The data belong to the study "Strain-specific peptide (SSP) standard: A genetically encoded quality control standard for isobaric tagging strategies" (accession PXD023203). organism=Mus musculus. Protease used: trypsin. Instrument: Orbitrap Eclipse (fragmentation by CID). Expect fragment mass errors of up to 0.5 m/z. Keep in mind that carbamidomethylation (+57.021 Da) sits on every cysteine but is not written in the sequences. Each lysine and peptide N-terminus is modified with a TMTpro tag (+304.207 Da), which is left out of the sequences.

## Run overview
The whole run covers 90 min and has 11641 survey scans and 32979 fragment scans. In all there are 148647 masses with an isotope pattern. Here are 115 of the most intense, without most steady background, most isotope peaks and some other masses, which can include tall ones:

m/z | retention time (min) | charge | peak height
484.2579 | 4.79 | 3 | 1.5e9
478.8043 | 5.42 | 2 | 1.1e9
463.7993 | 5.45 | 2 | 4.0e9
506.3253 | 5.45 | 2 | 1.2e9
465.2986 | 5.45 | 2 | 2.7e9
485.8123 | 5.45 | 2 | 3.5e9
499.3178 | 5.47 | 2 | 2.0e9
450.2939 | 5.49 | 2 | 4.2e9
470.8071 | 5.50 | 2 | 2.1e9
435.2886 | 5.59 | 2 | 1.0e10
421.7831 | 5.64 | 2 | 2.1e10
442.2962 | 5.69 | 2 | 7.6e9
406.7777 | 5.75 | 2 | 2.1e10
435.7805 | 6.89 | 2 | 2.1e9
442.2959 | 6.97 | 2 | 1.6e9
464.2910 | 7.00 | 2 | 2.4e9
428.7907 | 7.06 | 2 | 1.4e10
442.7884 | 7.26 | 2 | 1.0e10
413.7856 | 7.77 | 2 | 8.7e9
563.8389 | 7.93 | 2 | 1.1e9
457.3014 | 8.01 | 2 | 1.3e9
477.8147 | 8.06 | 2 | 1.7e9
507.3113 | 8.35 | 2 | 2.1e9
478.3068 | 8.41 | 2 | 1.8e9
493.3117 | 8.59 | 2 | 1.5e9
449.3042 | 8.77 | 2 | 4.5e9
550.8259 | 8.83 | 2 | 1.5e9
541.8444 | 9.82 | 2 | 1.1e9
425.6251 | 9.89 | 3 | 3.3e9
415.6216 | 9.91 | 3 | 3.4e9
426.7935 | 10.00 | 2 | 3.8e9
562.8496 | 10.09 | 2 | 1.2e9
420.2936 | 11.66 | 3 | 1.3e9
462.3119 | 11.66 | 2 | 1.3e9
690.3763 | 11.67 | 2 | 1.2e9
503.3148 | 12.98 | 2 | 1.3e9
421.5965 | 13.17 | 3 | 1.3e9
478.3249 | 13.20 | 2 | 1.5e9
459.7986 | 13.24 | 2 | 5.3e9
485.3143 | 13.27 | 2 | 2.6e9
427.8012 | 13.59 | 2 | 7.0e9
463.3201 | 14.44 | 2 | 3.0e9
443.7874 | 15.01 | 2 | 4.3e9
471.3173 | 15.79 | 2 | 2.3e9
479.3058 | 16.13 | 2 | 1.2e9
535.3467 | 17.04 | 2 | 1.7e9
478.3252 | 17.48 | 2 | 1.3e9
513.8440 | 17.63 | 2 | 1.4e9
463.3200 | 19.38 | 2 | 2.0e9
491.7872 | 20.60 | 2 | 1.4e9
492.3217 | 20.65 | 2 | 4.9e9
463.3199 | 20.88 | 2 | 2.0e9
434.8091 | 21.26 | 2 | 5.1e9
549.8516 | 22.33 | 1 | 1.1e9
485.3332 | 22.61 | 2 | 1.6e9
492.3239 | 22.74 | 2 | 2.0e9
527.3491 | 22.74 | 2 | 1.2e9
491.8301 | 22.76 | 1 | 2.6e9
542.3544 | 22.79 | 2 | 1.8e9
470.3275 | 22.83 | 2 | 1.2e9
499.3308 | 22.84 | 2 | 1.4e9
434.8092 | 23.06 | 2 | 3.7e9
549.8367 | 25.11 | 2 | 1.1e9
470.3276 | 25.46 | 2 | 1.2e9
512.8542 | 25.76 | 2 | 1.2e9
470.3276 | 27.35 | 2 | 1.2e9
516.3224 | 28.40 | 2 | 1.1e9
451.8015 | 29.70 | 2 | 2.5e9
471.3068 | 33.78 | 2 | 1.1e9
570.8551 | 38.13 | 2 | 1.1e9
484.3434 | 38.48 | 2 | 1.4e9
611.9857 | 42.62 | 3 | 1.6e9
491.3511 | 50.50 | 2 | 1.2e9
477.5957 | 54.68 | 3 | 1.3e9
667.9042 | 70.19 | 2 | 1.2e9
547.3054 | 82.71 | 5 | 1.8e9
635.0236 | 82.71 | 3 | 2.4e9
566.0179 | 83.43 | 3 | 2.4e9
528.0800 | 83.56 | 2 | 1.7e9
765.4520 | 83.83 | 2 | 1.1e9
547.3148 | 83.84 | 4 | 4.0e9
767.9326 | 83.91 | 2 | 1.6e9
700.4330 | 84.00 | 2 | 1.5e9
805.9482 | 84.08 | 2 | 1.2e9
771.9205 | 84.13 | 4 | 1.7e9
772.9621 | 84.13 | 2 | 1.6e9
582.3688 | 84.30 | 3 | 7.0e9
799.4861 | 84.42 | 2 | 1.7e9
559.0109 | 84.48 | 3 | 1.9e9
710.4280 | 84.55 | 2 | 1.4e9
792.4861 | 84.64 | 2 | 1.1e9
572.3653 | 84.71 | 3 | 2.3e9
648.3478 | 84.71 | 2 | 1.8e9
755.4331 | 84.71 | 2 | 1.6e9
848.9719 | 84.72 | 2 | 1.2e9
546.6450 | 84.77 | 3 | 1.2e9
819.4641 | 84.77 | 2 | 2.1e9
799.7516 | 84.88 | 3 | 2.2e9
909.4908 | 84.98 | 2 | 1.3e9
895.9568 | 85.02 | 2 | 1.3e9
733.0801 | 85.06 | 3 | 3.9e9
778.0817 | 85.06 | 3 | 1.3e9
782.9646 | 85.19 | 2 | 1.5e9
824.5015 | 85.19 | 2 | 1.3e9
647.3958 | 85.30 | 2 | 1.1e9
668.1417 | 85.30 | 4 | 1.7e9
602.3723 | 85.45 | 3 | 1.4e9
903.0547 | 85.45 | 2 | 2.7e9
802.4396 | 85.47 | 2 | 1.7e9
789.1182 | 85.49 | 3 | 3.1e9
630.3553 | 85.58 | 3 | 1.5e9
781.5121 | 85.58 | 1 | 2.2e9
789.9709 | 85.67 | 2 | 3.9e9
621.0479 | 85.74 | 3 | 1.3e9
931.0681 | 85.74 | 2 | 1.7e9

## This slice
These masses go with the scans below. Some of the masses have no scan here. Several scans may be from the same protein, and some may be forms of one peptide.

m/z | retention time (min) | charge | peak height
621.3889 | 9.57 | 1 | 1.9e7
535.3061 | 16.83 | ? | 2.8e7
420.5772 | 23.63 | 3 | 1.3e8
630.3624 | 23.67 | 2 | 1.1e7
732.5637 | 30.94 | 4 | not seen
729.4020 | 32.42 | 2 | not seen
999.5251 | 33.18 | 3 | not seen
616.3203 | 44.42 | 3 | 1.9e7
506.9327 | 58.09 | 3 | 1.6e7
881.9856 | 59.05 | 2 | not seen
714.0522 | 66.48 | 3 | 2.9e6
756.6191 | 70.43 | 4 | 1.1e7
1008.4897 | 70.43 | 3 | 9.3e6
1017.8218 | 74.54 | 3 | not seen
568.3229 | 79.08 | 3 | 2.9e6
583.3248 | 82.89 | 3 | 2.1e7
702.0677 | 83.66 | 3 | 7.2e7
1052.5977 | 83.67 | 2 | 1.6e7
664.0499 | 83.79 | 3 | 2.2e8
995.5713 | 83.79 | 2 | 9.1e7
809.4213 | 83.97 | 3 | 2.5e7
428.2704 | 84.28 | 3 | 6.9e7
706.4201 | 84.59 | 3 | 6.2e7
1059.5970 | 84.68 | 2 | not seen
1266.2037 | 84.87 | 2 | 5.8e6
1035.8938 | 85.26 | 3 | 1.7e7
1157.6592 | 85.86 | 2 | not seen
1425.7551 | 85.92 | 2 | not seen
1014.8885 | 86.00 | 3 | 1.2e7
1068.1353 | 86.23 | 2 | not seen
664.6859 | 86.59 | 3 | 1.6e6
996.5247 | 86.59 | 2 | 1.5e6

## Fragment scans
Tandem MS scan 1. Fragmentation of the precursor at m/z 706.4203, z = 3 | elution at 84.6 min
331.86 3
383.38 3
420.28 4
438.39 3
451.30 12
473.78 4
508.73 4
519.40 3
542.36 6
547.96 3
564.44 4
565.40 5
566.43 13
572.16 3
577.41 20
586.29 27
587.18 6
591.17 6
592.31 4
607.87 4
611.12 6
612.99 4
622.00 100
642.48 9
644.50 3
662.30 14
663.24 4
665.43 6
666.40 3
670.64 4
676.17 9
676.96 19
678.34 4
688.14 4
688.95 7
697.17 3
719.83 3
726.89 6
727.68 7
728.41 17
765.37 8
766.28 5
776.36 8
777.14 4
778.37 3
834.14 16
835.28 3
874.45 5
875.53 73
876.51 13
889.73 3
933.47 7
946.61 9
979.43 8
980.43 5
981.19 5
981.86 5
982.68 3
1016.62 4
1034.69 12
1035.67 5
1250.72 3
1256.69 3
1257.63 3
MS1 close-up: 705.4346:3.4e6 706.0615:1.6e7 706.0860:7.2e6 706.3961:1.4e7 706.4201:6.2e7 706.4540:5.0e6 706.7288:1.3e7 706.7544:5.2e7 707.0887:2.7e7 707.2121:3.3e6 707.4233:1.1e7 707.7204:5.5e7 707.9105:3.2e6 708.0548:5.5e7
Call: LSTLDVTHAPLVDK
Estimated probability: 99%
From: Glycine N-acyltransferase-like protein (Gm4952, Q5FW57)
Fragment ions: y1 = 451.30; y7(2+) = 542.36; y2 = 566.43; b8-H2O(2+) = 577.41; b8(2+) = 586.29; b9(2+) = 622.00; y9(2+) = 642.48; y3 = 665.43; b11(2+) = 726.89; b12(2+) = 776.36; b13(2+) = 834.14; y5 = 875.53; y5 M+1 = 876.51; b6 = 933.47; y6 = 946.61; b7-H2O = 1016.62; b7 = 1034.69; b7 M+1 = 1035.67

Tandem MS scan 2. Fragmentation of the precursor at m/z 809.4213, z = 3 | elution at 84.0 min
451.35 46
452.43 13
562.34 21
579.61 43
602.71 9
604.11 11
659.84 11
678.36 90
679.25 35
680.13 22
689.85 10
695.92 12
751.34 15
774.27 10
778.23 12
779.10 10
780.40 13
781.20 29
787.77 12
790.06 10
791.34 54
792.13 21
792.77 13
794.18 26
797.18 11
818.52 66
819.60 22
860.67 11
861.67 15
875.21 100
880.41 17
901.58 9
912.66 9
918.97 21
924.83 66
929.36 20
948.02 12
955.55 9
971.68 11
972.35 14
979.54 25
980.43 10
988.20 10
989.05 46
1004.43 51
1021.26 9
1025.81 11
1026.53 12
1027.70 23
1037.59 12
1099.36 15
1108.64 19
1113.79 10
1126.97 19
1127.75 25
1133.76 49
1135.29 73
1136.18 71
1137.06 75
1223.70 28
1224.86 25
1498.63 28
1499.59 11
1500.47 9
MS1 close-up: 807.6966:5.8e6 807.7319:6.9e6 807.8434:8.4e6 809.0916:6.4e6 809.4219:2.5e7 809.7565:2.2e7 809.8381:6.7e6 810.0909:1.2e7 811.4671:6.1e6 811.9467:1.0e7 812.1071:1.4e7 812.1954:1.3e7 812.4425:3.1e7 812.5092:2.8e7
Call: DIAFEVEDCDHIVQK
Estimated probability: 99%
From: 4-hydroxyphenylpyruvate dioxygenase (Hpd, P49429)
Fragment ions: y1 = 451.35; y1 M+1 = 452.43; y2-NH3 = 562.34; y2 = 579.61; y8(2+) = 659.84; y3 = 678.36; y3 M+1 = 679.25; b4 = 751.34; y10(2+) = 774.27; y4 = 791.34; b11(2+) = 818.52; b12(2+) = 875.21; b5 = 880.41; b13(2+) = 924.83; b6 = 979.54; b6 M+1 = 980.43; y14(2+) = 1004.43; y6-NH3 = 1026.53; b7 = 1108.64; b8 = 1223.70; b8 M+1 = 1224.86; b10 = 1498.63; b10 M+1 = 1499.59

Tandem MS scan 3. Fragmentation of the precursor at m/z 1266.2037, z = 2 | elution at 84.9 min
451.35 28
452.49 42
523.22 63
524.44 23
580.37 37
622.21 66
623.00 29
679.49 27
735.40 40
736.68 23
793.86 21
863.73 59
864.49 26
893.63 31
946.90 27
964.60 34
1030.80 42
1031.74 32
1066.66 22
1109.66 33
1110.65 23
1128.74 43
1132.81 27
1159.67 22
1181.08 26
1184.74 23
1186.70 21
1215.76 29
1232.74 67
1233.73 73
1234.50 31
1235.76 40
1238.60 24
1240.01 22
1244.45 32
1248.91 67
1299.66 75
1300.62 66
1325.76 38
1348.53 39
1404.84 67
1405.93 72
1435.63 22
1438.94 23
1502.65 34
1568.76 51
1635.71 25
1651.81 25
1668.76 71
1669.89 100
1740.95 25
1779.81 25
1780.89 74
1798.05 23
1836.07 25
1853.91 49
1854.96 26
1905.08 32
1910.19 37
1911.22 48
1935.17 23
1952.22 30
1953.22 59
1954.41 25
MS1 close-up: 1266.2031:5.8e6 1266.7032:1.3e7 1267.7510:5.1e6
Call: FAVLQTYGDTTHTLVEK
Estimated probability: 99%
From: 4-hydroxyphenylpyruvate dioxygenase (Hpd, P49429)
Fragment ions: y1 = 451.35; b1 = 452.49; b2 = 523.22; y2 = 580.37; b3 = 622.21; y3 = 679.49; b4 = 735.40; b5 = 863.73; y5 = 893.63; b6 = 964.60; y6 = 1030.80; y6 M+1 = 1031.74; b7-H2O = 1109.66; b8 = 1184.74; y8-NH3 = 1215.76; y8 = 1232.74; b9 = 1299.66; b9 M+1 = 1300.62; y10 = 1404.84; y10 M+1 = 1405.93; y12-NH3 = 1651.81; y12 = 1668.76; y13-NH3 = 1779.81; b14-NH3 = 1836.07; y14 = 1910.19; y14 M+1 = 1911.22; b15-NH3 = 1935.17; b15 = 1952.22

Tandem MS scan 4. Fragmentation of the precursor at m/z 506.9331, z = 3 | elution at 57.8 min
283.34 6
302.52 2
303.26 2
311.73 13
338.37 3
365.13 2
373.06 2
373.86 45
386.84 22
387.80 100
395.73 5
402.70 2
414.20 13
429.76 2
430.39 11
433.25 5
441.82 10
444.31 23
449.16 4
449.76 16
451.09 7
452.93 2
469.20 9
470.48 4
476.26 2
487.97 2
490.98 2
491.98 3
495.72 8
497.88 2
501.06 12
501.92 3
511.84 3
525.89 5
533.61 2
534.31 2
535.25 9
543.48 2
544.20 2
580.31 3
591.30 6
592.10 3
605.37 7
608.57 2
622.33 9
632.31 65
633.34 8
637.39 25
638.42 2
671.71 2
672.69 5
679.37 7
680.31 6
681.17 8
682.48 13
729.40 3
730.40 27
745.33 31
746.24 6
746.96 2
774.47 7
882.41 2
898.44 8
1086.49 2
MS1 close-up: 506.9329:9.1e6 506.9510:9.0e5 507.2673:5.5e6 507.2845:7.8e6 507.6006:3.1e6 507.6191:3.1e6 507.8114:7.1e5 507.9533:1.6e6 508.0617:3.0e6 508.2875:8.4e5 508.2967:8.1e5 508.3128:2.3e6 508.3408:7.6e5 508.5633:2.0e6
Call: QFGHIYMYR
Estimated probability: 99%
From: Urocanate hydratase (Uroc1, Q8VC12)
Fragment ions: b4(2+) = 387.80; b1 = 433.25; y6(2+) = 441.82; b5(2+) = 444.31; y3 = 469.20; y7(2+) = 470.48; prec-H2O(3+) = 501.06; b6(2+) = 525.89; y8-NH3(2+) or y8-H2O(2+) = 535.25; b2 = 580.31; b7(2+) = 591.30; y4 = 632.31; y4 M+1 = 633.34; b3 = 637.39; b3 M+1 = 638.42; y5 = 745.33; y5 M+1 = 746.24; b4 = 774.47; y6 = 882.41; y8 = 1086.49

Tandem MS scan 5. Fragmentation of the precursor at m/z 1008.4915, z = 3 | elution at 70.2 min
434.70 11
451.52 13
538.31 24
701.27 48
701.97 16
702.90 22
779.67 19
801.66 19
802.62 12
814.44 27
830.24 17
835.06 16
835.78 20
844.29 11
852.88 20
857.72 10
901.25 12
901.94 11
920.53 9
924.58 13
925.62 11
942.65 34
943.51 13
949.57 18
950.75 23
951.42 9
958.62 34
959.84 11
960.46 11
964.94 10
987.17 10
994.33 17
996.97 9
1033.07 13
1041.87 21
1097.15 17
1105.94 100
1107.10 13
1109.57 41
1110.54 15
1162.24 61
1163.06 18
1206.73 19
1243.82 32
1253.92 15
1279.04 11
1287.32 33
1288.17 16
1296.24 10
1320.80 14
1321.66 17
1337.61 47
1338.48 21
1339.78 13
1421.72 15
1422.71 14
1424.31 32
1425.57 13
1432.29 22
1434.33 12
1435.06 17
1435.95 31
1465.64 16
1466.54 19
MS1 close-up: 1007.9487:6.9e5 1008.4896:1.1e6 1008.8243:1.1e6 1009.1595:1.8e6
Call: EQEMGDDLDQHTNTYQIYSK
Estimated probability: 99%
From: Glycine N-acyltransferase-like protein (Gm4952, Q5FW57)
Fragment ions: y1 = 451.52; y2 = 538.31; y3 = 701.27; y4 = 814.44; y11(2+) = 844.29; y12(2+) = 901.94; y5-H2O = 924.58; y5 = 942.65; y5 M+1 = 943.51; b6 = 994.33; b15(2+) = 1041.87; b16(2+) or y6 = 1105.94; b7 = 1109.57; b7 M+1 = 1110.54; b17(2+) = 1162.24; y7 = 1206.73; b18(2+) = 1243.82; b19(2+) = 1287.32; y8 = 1320.80; b9 = 1337.61; b9 M+1 = 1338.48; y9 = 1421.72; y9 M+1 = 1422.71; b10 = 1465.64

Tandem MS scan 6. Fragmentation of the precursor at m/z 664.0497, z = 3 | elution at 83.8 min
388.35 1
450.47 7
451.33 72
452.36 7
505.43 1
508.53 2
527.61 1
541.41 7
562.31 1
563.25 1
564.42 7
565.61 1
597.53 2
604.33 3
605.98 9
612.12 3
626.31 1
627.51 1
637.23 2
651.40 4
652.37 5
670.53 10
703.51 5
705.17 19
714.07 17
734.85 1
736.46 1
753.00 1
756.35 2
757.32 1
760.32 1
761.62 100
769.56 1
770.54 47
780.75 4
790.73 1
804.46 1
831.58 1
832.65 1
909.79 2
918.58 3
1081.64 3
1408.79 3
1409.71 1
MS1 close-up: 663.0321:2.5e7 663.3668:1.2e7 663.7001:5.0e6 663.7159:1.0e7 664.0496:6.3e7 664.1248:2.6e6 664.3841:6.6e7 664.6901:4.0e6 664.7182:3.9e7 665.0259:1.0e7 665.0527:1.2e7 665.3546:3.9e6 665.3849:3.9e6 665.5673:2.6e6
Call: SIVVTNYEESIK
Estimated probability: 99%
From: 4-hydroxyphenylpyruvate dioxygenase (Hpd, P49429)
Fragment ions: y1 = 451.33; y1 M+1 = 452.36; b7(2+) = 541.41; y2 = 564.42; y2 M+1 = 565.61; b3 = 604.33; b8(2+) = 605.98; y3 = 651.40; b9(2+) = 670.53; b4 = 703.51; b10-H2O(2+) = 705.17; b10(2+) = 714.07; b11-H2O(2+) = 761.62; b11(2+) = 770.54; b6 = 918.58; b7 = 1081.64; b10-H2O = 1408.79

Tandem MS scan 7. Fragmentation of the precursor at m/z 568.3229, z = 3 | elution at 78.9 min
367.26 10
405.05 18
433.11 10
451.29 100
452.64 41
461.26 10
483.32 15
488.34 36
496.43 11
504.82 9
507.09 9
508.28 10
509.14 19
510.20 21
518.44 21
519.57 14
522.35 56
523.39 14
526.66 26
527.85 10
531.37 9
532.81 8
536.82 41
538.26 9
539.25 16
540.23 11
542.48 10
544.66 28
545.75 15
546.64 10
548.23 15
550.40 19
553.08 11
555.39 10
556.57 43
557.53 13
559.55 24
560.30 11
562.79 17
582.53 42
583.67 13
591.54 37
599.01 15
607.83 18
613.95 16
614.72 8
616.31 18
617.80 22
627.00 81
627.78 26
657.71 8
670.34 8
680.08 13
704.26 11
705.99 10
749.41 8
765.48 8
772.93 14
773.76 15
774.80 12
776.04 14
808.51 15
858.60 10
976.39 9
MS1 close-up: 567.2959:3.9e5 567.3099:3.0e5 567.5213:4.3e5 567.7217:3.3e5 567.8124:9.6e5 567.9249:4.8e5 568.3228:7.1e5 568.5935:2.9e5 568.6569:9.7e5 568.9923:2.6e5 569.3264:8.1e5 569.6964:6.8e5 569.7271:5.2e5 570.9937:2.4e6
Call: IMSIDTSEAK
Estimated probability: 90%
From: Xanthine dehydrogenase/oxidase (Xdh, Q00519)
Fragment ions: y1 = 451.29; b6(2+) = 483.32; y2 = 522.35; y2 M+1 = 523.39; b2-H2O = 531.37; b8-H2O(2+) = 582.53; b8(2+) = 591.54; b9(2+) = 627.00; b4 = 749.41

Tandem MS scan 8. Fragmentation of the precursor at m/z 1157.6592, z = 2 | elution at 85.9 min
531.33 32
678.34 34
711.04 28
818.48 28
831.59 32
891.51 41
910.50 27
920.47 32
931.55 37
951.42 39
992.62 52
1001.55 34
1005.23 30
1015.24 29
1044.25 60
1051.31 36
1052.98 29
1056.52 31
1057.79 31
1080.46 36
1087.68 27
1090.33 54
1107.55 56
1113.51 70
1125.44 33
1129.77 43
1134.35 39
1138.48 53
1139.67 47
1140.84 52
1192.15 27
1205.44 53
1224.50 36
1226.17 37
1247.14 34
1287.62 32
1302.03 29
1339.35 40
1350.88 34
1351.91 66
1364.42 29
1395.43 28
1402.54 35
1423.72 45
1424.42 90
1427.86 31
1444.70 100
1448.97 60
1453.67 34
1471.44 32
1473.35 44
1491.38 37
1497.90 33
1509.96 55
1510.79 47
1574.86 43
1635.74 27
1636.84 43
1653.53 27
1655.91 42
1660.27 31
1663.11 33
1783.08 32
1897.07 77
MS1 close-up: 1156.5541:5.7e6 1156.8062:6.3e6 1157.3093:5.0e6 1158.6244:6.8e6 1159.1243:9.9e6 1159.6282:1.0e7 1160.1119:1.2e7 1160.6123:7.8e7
Call: no peptide assigned

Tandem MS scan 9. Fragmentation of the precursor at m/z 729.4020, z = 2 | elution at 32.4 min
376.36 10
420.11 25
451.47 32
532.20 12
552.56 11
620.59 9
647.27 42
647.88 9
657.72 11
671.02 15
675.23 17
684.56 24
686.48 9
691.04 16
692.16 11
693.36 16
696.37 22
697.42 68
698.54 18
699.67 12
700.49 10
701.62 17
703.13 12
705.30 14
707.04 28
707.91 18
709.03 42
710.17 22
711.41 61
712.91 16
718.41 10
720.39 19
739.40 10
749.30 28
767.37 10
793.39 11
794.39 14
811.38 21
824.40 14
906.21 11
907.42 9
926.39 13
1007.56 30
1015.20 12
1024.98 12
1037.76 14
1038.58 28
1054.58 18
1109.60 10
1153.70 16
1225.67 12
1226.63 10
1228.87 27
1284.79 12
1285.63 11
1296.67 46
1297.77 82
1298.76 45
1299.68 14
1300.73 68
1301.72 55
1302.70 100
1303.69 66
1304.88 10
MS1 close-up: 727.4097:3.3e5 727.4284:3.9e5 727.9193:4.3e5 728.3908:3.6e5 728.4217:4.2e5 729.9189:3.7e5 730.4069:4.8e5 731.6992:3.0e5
Call: DLTDEEK
Estimated probability: 30%
From: ATP-dependent DNA helicase Q4 (Recql4, Q75NR7) (or a close relative), if the peptide is right
Fragment ions: b1 = 420.11; y1 = 451.47; prec-H2O(2+) = 720.39; b4 = 749.30; y4 = 824.40; b6 = 1007.56; y6 = 1038.58

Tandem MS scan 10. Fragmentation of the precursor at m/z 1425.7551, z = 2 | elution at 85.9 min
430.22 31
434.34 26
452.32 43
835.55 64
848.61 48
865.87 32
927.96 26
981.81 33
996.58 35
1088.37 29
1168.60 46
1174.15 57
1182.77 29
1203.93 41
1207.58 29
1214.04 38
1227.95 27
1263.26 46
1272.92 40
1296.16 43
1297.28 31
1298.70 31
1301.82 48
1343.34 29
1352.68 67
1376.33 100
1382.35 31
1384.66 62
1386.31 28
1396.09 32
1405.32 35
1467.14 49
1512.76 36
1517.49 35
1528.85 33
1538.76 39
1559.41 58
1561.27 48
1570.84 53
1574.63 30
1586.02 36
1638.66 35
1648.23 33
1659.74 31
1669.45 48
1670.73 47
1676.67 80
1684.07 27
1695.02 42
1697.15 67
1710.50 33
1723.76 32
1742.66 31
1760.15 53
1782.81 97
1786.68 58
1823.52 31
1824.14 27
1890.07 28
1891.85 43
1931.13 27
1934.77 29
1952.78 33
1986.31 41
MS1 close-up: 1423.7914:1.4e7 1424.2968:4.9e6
Call: ETAIELGYLTAEQFDEWVK
Estimated probability: 35%
From: Fumarate hydratase, mitochondrial (Fh, P97807), if the peptide is right
Fragment ions: b1 = 434.34; y11(2+) = 835.55; b5 = 848.61; y4 = 865.87; y8 = 1384.66; y13 = 1890.07; b15 = 1986.31

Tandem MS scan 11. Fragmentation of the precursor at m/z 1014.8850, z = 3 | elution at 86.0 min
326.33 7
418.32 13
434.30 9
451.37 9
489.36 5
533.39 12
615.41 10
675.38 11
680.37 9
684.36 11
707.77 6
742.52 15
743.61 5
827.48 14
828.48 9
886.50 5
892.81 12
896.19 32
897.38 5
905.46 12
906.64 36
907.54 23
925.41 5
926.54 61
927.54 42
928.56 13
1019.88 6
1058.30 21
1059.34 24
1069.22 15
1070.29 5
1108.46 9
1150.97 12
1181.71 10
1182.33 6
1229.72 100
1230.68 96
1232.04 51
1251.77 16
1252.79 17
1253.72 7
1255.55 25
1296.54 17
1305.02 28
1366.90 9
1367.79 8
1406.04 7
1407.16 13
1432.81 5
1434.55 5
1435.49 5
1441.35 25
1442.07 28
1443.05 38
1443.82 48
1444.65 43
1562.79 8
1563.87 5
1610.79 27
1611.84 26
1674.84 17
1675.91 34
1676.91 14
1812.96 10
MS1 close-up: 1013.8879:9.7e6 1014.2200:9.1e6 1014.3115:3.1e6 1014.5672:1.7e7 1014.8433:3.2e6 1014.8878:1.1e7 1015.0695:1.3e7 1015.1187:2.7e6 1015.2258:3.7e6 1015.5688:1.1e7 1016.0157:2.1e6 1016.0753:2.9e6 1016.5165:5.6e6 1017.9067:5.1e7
Call: EVFFVPLDYFLHPQ[Deamidated]VYYQK isolated at M+1
Estimated probability: 90%
From: Peroxisomal coenzyme A diphosphatase NUDT7 (Nudt7, Q99P30)
Fragment ions: b1 = 434.30; y1 = 451.37; b2 = 533.39; b3 = 680.37; y8(2+) = 684.36; b9(2+) = 707.77; y3 = 742.52; y3 M+1 = 743.61; b4 = 827.48; b4 M+1 = 828.48; y11(2+) = 896.19; y4 = 905.46; b12(2+) = 906.64; b5 = 926.54; b5 M+1 = 927.54; b14(2+) = 1019.88; b15(2+) = 1069.22; y15(2+) = 1108.46; b16(2+) = 1150.97; y16(2+) = 1181.71; b17(2+) = 1232.04; b8 = 1251.77; y17(2+) = 1255.55; b18(2+) = 1296.54; y18(2+) = 1305.02; y10-NH3 = 1610.79; y10-NH3 M+1 = 1611.84; b11 = 1674.84

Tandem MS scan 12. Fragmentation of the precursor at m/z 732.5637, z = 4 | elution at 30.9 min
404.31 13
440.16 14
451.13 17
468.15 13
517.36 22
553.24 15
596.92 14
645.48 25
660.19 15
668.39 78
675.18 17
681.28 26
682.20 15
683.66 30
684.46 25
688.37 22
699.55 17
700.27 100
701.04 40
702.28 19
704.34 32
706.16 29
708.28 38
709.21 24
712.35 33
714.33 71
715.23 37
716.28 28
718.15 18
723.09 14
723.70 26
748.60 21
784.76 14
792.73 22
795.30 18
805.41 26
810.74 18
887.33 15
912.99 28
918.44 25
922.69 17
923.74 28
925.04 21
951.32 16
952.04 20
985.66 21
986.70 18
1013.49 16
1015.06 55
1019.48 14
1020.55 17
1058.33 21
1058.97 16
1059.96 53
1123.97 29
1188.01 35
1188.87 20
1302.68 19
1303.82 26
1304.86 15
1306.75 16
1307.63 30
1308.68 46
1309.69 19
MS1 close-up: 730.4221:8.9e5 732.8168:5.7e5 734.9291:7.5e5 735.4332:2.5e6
Call: YTDQSGEEEEDYESEEQLQHR + a sodium ion in place of a proton (+21.982 Da) (site open)
Estimated probability: 90%
From: Ubiquinone biosynthesis protein COQ9, mitochondrial (Coq9, Q8K1Z0)
Fragment ions: y3 = 440.16; b1 = 468.15; y4 = 553.24; y10(2+) = 660.19; y5 = 681.28; y5 M+1 = 682.20; y17(3+) = 706.16; b4-NH3 = 795.30; b11(2+) = 805.41; b13(2+) = 951.32; y16(2+) = 1015.06; y17(2+) = 1058.33; b16(2+) = 1123.97; b17(2+) = 1188.01; b19(2+) = 1308.68

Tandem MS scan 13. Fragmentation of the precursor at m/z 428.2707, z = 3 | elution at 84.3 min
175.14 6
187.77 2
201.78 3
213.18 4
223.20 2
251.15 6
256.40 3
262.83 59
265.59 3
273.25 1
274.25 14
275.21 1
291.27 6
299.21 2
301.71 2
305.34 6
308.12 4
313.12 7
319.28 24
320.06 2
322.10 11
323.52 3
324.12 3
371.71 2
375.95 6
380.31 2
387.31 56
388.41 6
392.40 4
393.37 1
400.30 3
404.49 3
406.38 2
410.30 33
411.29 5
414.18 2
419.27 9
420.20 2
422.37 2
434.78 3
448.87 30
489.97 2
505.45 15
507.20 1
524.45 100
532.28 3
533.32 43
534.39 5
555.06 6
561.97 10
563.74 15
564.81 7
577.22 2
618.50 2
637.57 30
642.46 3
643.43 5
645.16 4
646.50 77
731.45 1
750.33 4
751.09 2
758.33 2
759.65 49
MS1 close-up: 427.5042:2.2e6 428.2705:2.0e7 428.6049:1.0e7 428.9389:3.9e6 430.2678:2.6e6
Call: PMLLHLVR
Estimated probability: 99%
From: Microsomal triglyceride transfer protein large subunit (Mttp, O08601)
Fragment ions: y1 = 175.14; y4(2+) = 262.83; y2 = 274.25; y5(2+) = 319.28; y6(2+) = 375.95; b4(2+) = 380.31; y3 = 387.31; y3 M+1 = 388.41; b5(2+) = 448.87; b6(2+) or a2 = 505.45; y4 = 524.45; b2 = 533.32; b2 M+1 = 534.39; b7(2+) = 555.06; a3 = 618.50; y5 = 637.57; b3 = 646.50; b4 = 759.65

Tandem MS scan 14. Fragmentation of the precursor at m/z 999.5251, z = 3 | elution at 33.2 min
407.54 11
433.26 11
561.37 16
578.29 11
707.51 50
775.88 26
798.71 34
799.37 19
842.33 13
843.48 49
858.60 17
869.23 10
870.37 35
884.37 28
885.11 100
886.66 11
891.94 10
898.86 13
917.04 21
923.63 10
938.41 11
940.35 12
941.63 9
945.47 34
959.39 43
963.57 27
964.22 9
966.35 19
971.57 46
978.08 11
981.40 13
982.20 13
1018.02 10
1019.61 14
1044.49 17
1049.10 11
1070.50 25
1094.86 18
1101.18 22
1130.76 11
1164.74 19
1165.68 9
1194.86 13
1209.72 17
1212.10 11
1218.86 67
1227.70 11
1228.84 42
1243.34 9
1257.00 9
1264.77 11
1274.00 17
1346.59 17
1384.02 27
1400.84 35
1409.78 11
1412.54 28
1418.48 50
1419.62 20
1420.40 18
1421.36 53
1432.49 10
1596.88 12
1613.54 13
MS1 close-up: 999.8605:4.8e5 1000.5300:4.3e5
Call: GAQPEATPGDGDKPEETQEK
Estimated probability: 99%
From: Neutral alpha-glucosidase AB (Ganab, Q8BHN3)
Fragment ions: b2 = 433.26; b3 = 561.37; y8(2+) = 799.37; b6 = 858.60; y10(2+) = 885.11; b13(2+) = 917.04; y5 = 938.41; b7-H2O = 941.63; b7 = 959.39; y13(2+) = 1019.61; y14(2+) = 1070.50; b16(2+) = 1094.86; y7 = 1164.74; y7 M+1 = 1165.68; y17(2+) = 1218.86; b10 = 1228.84; b19-H2O(2+) = 1264.77; b19(2+) or y18-H2O(2+) = 1274.00; b12 = 1400.84; y8 = 1596.88

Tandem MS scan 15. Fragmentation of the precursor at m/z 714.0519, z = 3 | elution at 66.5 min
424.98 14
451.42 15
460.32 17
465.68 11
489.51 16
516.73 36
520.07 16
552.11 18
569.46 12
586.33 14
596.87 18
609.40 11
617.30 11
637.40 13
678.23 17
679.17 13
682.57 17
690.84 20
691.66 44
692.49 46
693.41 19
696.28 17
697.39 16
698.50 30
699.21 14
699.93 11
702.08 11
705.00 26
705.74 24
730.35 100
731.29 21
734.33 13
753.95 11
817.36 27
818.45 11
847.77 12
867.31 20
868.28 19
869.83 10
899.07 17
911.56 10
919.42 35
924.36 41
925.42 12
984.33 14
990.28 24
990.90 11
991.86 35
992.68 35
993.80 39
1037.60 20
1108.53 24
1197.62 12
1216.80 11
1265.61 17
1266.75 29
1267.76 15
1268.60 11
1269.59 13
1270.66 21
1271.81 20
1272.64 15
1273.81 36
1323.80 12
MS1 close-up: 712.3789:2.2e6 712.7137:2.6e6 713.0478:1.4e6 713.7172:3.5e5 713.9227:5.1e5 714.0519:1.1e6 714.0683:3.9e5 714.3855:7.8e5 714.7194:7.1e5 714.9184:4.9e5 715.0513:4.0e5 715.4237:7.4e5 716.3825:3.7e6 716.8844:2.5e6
Call: TNVS[Formyl]GGAIALGHPLGGSGSR
Estimated probability: 45%
Close rivals: T[Formyl]NVSGGAIALGHPLGGSGSR, 40%
Too few site-determining ions to place the modification firmly.
From: 3-ketoacyl-CoA thiolase, mitochondrial (Acaa2, Q8BWT1)
Fragment ions for the first candidate: b8(2+) = 516.73; y6 or b2 = 520.07; b11(2+) = 637.40; b12(2+) = 705.74; y8 = 730.35; y8 M+1 = 731.29; b4 = 734.33; y9 = 867.31; b17(2+) = 911.56; b7 = 919.42; y10 = 924.36; y10 M+1 = 925.42; y11 = 1037.60; y12 = 1108.53; b10 = 1216.80; b11 = 1273.81

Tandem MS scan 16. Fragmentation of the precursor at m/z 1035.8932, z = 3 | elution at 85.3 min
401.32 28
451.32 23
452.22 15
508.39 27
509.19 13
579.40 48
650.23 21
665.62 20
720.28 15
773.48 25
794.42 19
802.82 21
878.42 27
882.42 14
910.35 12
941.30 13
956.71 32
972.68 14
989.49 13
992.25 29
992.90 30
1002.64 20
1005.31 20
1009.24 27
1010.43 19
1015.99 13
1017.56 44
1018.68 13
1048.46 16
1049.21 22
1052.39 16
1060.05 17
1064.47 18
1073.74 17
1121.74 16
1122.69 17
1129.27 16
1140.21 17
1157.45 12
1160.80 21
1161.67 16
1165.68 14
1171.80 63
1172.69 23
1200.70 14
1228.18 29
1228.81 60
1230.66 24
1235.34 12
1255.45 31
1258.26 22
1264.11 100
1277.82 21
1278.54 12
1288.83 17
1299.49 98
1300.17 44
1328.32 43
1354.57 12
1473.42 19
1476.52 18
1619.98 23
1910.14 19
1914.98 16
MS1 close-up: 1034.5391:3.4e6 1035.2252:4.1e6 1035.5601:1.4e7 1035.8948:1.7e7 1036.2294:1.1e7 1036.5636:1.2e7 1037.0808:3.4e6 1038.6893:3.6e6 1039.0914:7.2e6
Call: QHLQIQSSQSNLNEAIMDLAAGK isolated at M+1
Estimated probability: 90%
From: Glycine N-acyltransferase-like protein (Gm4952, Q5FW57)
Fragment ions: y1 = 451.32; y2 = 508.39; y3 = 579.40; y4 = 650.23; b4-NH3 = 794.42; y6 = 878.42; b14(2+) = 956.71; b15(2+) = 992.25; b16(2+) = 1048.46; b7-H2O = 1121.74; y8 = 1122.69; b18(2+) = 1171.80; b19(2+) = 1228.18; b20(2+) = 1264.11; b21(2+) = 1299.49; b9 = 1354.57

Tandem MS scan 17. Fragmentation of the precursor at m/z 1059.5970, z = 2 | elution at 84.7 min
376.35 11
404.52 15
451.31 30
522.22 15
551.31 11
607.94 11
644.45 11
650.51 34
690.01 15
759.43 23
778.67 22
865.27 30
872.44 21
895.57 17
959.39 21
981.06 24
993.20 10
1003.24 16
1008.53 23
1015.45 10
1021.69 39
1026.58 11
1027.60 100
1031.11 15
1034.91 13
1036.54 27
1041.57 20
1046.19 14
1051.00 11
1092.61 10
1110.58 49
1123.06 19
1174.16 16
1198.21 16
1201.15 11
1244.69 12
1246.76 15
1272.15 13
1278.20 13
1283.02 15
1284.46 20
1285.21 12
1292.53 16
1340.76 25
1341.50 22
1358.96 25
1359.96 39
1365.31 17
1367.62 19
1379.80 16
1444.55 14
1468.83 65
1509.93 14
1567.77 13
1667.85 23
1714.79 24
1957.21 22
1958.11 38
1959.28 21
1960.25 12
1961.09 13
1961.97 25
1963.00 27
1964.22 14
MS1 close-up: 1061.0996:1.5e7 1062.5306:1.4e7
Call: VFVTSGLGGMSGAQAK
Estimated probability: 99%
From: Urocanate hydratase (Uroc1, Q8VC12)
Fragment ions: a1 = 376.35; b1 = 404.52; y1 = 451.31; y2 = 522.22; b2 = 551.31; y3 or b3 = 650.51; y5 = 778.67; b6 = 895.57; b7 = 1008.53; y8-NH3 = 1036.54; y9-H2O = 1092.61; y9 = 1110.58; b11 = 1340.76; y12 = 1367.62; b12-H2O = 1379.80; y13 = 1468.83; y14 = 1567.77; b15 = 1667.85; y15 = 1714.79

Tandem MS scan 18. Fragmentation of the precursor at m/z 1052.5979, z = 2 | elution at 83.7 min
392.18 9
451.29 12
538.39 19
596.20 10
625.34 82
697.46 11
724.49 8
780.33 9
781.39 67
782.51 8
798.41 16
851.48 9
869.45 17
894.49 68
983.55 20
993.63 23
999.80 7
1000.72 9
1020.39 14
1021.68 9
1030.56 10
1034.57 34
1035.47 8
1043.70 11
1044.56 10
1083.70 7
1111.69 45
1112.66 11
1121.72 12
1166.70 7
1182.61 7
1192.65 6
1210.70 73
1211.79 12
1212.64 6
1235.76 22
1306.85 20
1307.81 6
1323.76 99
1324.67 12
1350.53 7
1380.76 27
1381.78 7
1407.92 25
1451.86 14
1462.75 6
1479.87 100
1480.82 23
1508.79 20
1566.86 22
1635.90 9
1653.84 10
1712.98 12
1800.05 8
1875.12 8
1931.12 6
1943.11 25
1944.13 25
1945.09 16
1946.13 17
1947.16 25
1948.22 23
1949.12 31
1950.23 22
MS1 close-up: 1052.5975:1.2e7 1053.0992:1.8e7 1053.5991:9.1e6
Call: SGFTTANQVLGVSSK
Estimated probability: 99%
From: Microsomal triglyceride transfer protein large subunit (Mttp, O08601)
Fragment ions: b1 = 392.18; y1 = 451.29; y2 = 538.39; y3 = 625.34; b4 = 697.46; y4 = 724.49; b5-H2O = 780.33; y5 = 781.39; y5 M+1 = 782.51; b5 = 798.41; b6-H2O = 851.48; b6 = 869.45; y6 = 894.49; b7 = 983.55; y7 = 993.63; prec-H2O(2+) = 1043.70; a8 = 1083.70; b8 = 1111.69; b8 M+1 = 1112.66; y8 = 1121.72; a9 = 1182.61; b9-H2O = 1192.65; b9 = 1210.70; b9 M+1 = 1211.79; y9 = 1235.76; y10 = 1306.85; y10 M+1 = 1307.81; b10 = 1323.76; b10 M+1 = 1324.67; b11 = 1380.76; b11 M+1 = 1381.78; y11 = 1407.92; a12 = 1451.86; b12-NH3 = 1462.75; b12 = 1479.87; b12 M+1 = 1480.82; y12 = 1508.79; b13 = 1566.86; b14-H2O = 1635.90; b14 = 1653.84; y14 = 1712.98

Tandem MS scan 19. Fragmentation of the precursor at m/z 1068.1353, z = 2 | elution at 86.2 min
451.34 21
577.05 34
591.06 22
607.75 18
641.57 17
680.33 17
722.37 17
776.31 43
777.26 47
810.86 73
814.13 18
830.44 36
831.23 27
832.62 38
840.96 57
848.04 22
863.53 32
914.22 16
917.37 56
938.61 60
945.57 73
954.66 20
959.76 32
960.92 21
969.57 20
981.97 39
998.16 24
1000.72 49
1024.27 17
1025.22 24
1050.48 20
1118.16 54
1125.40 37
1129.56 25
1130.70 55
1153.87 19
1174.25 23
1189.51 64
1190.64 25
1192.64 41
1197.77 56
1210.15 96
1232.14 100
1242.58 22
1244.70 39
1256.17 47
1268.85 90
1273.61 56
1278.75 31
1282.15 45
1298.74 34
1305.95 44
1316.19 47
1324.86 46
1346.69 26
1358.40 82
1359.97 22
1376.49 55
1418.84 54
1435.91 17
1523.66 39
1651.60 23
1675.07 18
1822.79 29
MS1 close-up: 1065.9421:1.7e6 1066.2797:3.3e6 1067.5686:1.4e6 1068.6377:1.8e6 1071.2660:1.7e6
Call: DLAILLGMLDPVEK
Estimated probability: 90%
From: Peroxiredoxin-6 (Prdx6, O08709)
Fragment ions: y1 = 451.34; y4 = 776.31; b5 = 830.44; b7 = 1000.72; y8 = 1192.64; b9 = 1244.70; y9 = 1305.95; b10 = 1359.97; y10 = 1418.84

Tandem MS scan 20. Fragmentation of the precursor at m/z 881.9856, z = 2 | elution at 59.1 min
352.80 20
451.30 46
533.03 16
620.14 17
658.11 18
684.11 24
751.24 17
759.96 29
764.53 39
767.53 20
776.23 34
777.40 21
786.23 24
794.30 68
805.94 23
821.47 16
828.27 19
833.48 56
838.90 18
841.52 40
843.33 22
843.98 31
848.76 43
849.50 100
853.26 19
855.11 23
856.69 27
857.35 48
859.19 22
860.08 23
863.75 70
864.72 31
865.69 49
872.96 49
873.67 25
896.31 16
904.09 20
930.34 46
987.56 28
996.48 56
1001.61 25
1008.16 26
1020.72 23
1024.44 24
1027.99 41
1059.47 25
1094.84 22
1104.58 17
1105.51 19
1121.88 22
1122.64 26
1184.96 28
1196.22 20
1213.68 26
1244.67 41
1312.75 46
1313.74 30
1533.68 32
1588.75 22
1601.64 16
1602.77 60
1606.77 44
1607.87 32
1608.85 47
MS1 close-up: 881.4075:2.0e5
Call: NNSFYGPEVK
Estimated probability: 99%
From: Xanthine dehydrogenase/oxidase (Xdh, Q00519)
Fragment ions: y1 = 451.30; b2 = 533.03; b3 = 620.14; b4 = 767.53; y4 = 776.23; y4 M+1 = 777.40; y5 = 833.48; prec-H2O(2+) = 872.96; b5 = 930.34; b6 = 987.56; y6 = 996.48; b8 or y8-NH3 = 1213.68; b9 = 1312.75; b9 M+1 = 1313.74

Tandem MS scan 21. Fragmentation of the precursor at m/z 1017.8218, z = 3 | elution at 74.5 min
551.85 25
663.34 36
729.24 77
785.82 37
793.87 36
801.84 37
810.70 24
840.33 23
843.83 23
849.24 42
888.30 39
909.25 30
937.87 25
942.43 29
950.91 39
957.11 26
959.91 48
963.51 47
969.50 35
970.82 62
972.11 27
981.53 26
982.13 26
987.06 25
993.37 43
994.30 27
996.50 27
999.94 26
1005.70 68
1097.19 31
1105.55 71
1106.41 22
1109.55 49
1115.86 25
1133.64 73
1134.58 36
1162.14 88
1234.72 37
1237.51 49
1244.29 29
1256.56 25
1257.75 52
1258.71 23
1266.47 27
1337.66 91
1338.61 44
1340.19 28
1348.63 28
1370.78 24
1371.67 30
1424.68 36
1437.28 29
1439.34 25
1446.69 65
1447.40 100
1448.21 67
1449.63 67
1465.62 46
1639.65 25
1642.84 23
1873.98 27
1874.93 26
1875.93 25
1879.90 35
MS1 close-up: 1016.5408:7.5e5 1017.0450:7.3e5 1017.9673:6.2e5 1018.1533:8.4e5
Relative to scan 5, this peptide measures about 27.99 Da heavier. Recurring here: that scan's b7, b9, b10 and b17(2+). Shifted by that mass: that scan's y3 to 729.24, y5 to 970.82, y7 to 1234.72, y8 to 1348.63, y9 to 1449.63.
Call: EQEMGDDLDQHTNTYQIYS[Formyl]K
Estimated probability: 80%
From: Glycine N-acyltransferase-like protein (Gm4952, Q5FW57), if the peptide is right
Fragment ions: a3 = 663.34; y3 = 729.24; y10(2+) = 793.87; b11(2+) = 801.84; b12-H2O(2+) or b12-NH3(2+) = 843.83; b13(2+) = 909.25; b14(2+) = 959.91; y5 = 970.82; y13(2+) = 972.11; b16(2+) = 1105.55; b7 = 1109.55; y16(2+) = 1115.86; y6 = 1133.64; y6 M+1 = 1134.58; b17(2+) = 1162.14; y7 = 1234.72; b9 = 1337.66; b9 M+1 = 1338.61; y8 = 1348.63; y9 = 1449.63; b10 = 1465.62

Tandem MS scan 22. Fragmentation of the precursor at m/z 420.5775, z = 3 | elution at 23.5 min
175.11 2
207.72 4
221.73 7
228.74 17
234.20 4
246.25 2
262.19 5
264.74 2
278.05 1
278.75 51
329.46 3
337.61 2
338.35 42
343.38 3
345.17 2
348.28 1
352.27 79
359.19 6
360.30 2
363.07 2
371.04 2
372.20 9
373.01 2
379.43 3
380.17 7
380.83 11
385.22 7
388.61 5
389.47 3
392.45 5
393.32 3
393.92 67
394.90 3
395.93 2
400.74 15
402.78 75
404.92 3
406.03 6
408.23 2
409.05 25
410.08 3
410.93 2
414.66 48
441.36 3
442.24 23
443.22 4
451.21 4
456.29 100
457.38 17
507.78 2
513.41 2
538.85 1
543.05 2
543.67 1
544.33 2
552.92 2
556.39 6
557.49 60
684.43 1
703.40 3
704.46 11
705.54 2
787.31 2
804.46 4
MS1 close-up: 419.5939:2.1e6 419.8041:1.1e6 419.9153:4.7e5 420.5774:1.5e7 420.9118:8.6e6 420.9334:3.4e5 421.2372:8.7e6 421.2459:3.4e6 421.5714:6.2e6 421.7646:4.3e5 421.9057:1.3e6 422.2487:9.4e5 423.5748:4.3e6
Call: HNFTPLAR
Estimated probability: 99%
From: 3-ketoacyl-CoA thiolase, mitochondrial (Acaa2, Q8BWT1)
Fragment ions: y4(2+) = 228.74; b2(2+) = 278.75; b3(2+) = 352.27; y3 = 359.19; y3 M+1 = 360.30; b4-H2O(2+) = 393.92; y7-H2O(2+) = 400.74; b4(2+) = 402.78; prec-H2O(3+) = 414.66; b1 = 442.24; b1 M+1 = 443.22; y4 = 456.29; y4 M+1 = 457.38; b2 = 556.39; y5 = 557.49; b3 = 703.40; y6 = 704.46; y6 M+1 = 705.54; b4 = 804.46

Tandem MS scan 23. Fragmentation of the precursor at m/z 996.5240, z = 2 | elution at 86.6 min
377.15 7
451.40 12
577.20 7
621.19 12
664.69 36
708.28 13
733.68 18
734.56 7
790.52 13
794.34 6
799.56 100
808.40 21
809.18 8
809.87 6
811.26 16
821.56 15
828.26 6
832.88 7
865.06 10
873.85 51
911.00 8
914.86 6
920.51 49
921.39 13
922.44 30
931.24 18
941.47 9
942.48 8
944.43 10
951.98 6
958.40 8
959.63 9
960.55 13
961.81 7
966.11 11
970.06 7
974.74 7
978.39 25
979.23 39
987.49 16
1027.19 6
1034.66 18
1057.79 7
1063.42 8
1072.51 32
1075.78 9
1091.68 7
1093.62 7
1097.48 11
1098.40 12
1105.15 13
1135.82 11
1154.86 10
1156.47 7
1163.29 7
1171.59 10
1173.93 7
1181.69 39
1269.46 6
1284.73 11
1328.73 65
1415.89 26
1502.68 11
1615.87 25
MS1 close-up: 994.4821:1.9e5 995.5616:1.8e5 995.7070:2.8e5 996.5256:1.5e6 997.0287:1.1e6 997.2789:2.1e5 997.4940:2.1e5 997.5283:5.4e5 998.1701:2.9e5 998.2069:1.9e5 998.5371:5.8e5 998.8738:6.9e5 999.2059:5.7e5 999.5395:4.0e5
Call: SAGTSLVNFFSSLMNL
Estimated probability: 99%
From: Apolipoprotein A-II (Apoa2, A7YL62)
Fragment ions: y3 = 377.15; y5 = 577.20; b4 = 621.19; y6 = 664.69; b5 = 708.28; y7-NH3 = 794.34; y7 = 811.26; b6 = 821.56; b7 = 920.51; b7 M+1 = 921.39; y8-NH3 = 941.47; y8 = 958.40; prec-H2O(2+) = 987.49; b8 = 1034.66; y9 = 1072.51; y10 = 1171.59; b9 = 1181.69; y11 = 1284.73; b10 = 1328.73; b11 = 1415.89; b12 = 1502.68; b13 = 1615.87

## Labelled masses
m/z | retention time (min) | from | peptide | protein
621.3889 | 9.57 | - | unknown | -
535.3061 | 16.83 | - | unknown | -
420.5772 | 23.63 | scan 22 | HNFTPLAR | Acaa2
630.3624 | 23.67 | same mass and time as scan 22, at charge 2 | HNFTPLAR | Acaa2
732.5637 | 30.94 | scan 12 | YTDQSGEEEEDYESEEQLQHR with a sodium ion in place of a proton (+21.982 Da) (unlocalised) | Coq9
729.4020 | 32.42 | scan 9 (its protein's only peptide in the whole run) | DLTDEEK (only a guess) | Recql4 (or a close relative), if the peptide is right (rests on one peptide)
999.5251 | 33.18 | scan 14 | GAQPEATPGDGDKPEETQEK | Ganab
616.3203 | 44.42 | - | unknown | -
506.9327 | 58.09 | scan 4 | QFGHIYMYR | Uroc1
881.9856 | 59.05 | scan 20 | NNSFYGPEVK | Xdh
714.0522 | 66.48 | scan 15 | TNVS[Formyl]GGAIALGHPLGGSGSR (site uncertain) | Acaa2
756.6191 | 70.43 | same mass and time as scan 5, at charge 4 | EQEMGDDLDQHTNTYQIYSK | Gm4952
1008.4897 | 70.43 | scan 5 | EQEMGDDLDQHTNTYQIYSK | Gm4952
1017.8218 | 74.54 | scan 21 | EQEMGDDLDQHTNTYQIYS[Formyl]K (uncertain) | Gm4952, if the peptide is right
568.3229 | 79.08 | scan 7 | IMSIDTSEAK | Xdh
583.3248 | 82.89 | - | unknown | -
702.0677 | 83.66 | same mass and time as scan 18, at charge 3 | SGFTTANQVLGVSSK | Mttp
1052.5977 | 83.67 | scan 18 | SGFTTANQVLGVSSK | Mttp
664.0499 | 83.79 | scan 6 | SIVVTNYEESIK | Hpd
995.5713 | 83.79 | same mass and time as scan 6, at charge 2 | SIVVTNYEESIK | Hpd
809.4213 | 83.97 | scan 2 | DIAFEVEDCDHIVQK | Hpd
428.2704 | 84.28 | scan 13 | PMLLHLVR | Mttp
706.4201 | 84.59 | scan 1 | LSTLDVTHAPLVDK | Gm4952
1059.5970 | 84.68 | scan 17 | VFVTSGLGGMSGAQAK | Uroc1
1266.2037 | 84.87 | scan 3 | FAVLQTYGDTTHTLVEK | Hpd
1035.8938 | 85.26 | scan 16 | QHLQIQSSQSNLNEAIMDLAAGK isolated at M+1 | Gm4952
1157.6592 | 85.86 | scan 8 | unknown | -
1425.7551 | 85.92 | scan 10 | ETAIELGYLTAEQFDEWVK (only a guess) | Fh, if the peptide is right
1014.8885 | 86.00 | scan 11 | EVFFVPLDYFLHPQ[Deamidated]VYYQK isolated at M+1 | Nudt7
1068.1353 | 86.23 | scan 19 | DLAILLGMLDPVEK | Prdx6
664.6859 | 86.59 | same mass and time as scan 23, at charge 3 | SAGTSLVNFFSSLMNL | Apoa2
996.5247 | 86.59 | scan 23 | SAGTSLVNFFSSLMNL | Apoa2

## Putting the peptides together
- Scans 1, 5 and 16: 3 peptides of Glycine N-acyltransferase-like protein (Gm4952, Q5FW57). These scans cover residues 61-80, 99-121 and 170-183 of its 296 residues. Scan 21 may belong here too.
- Scans 2, 3 and 6: 3 peptides of 4-hydroxyphenylpyruvate dioxygenase (Hpd, P49429). These scans cover residues 95-109, 133-149 and 226-237 of its 393 residues.
- Scans 4 and 17: 2 peptides of Urocanate hydratase (Uroc1, Q8VC12). These scans cover residues 70-78 and 243-258 of its 676 residues.
- Scans 7 and 20: 2 peptides of Xanthine dehydrogenase/oxidase (Xdh, Q00519). These scans cover residues 620-629 and 707-716 of its 1335 residues.
- Scans 13 and 18: 2 peptides of Microsomal triglyceride transfer protein large subunit (Mttp, O08601). These scans cover residues 122-129 and 199-213 of its 894 residues.
- Scans 15 and 22: 2 peptides of 3-ketoacyl-CoA thiolase, mitochondrial (Acaa2, Q8BWT1). These scans cover residues 271-278 and 341-360 of its 397 residues.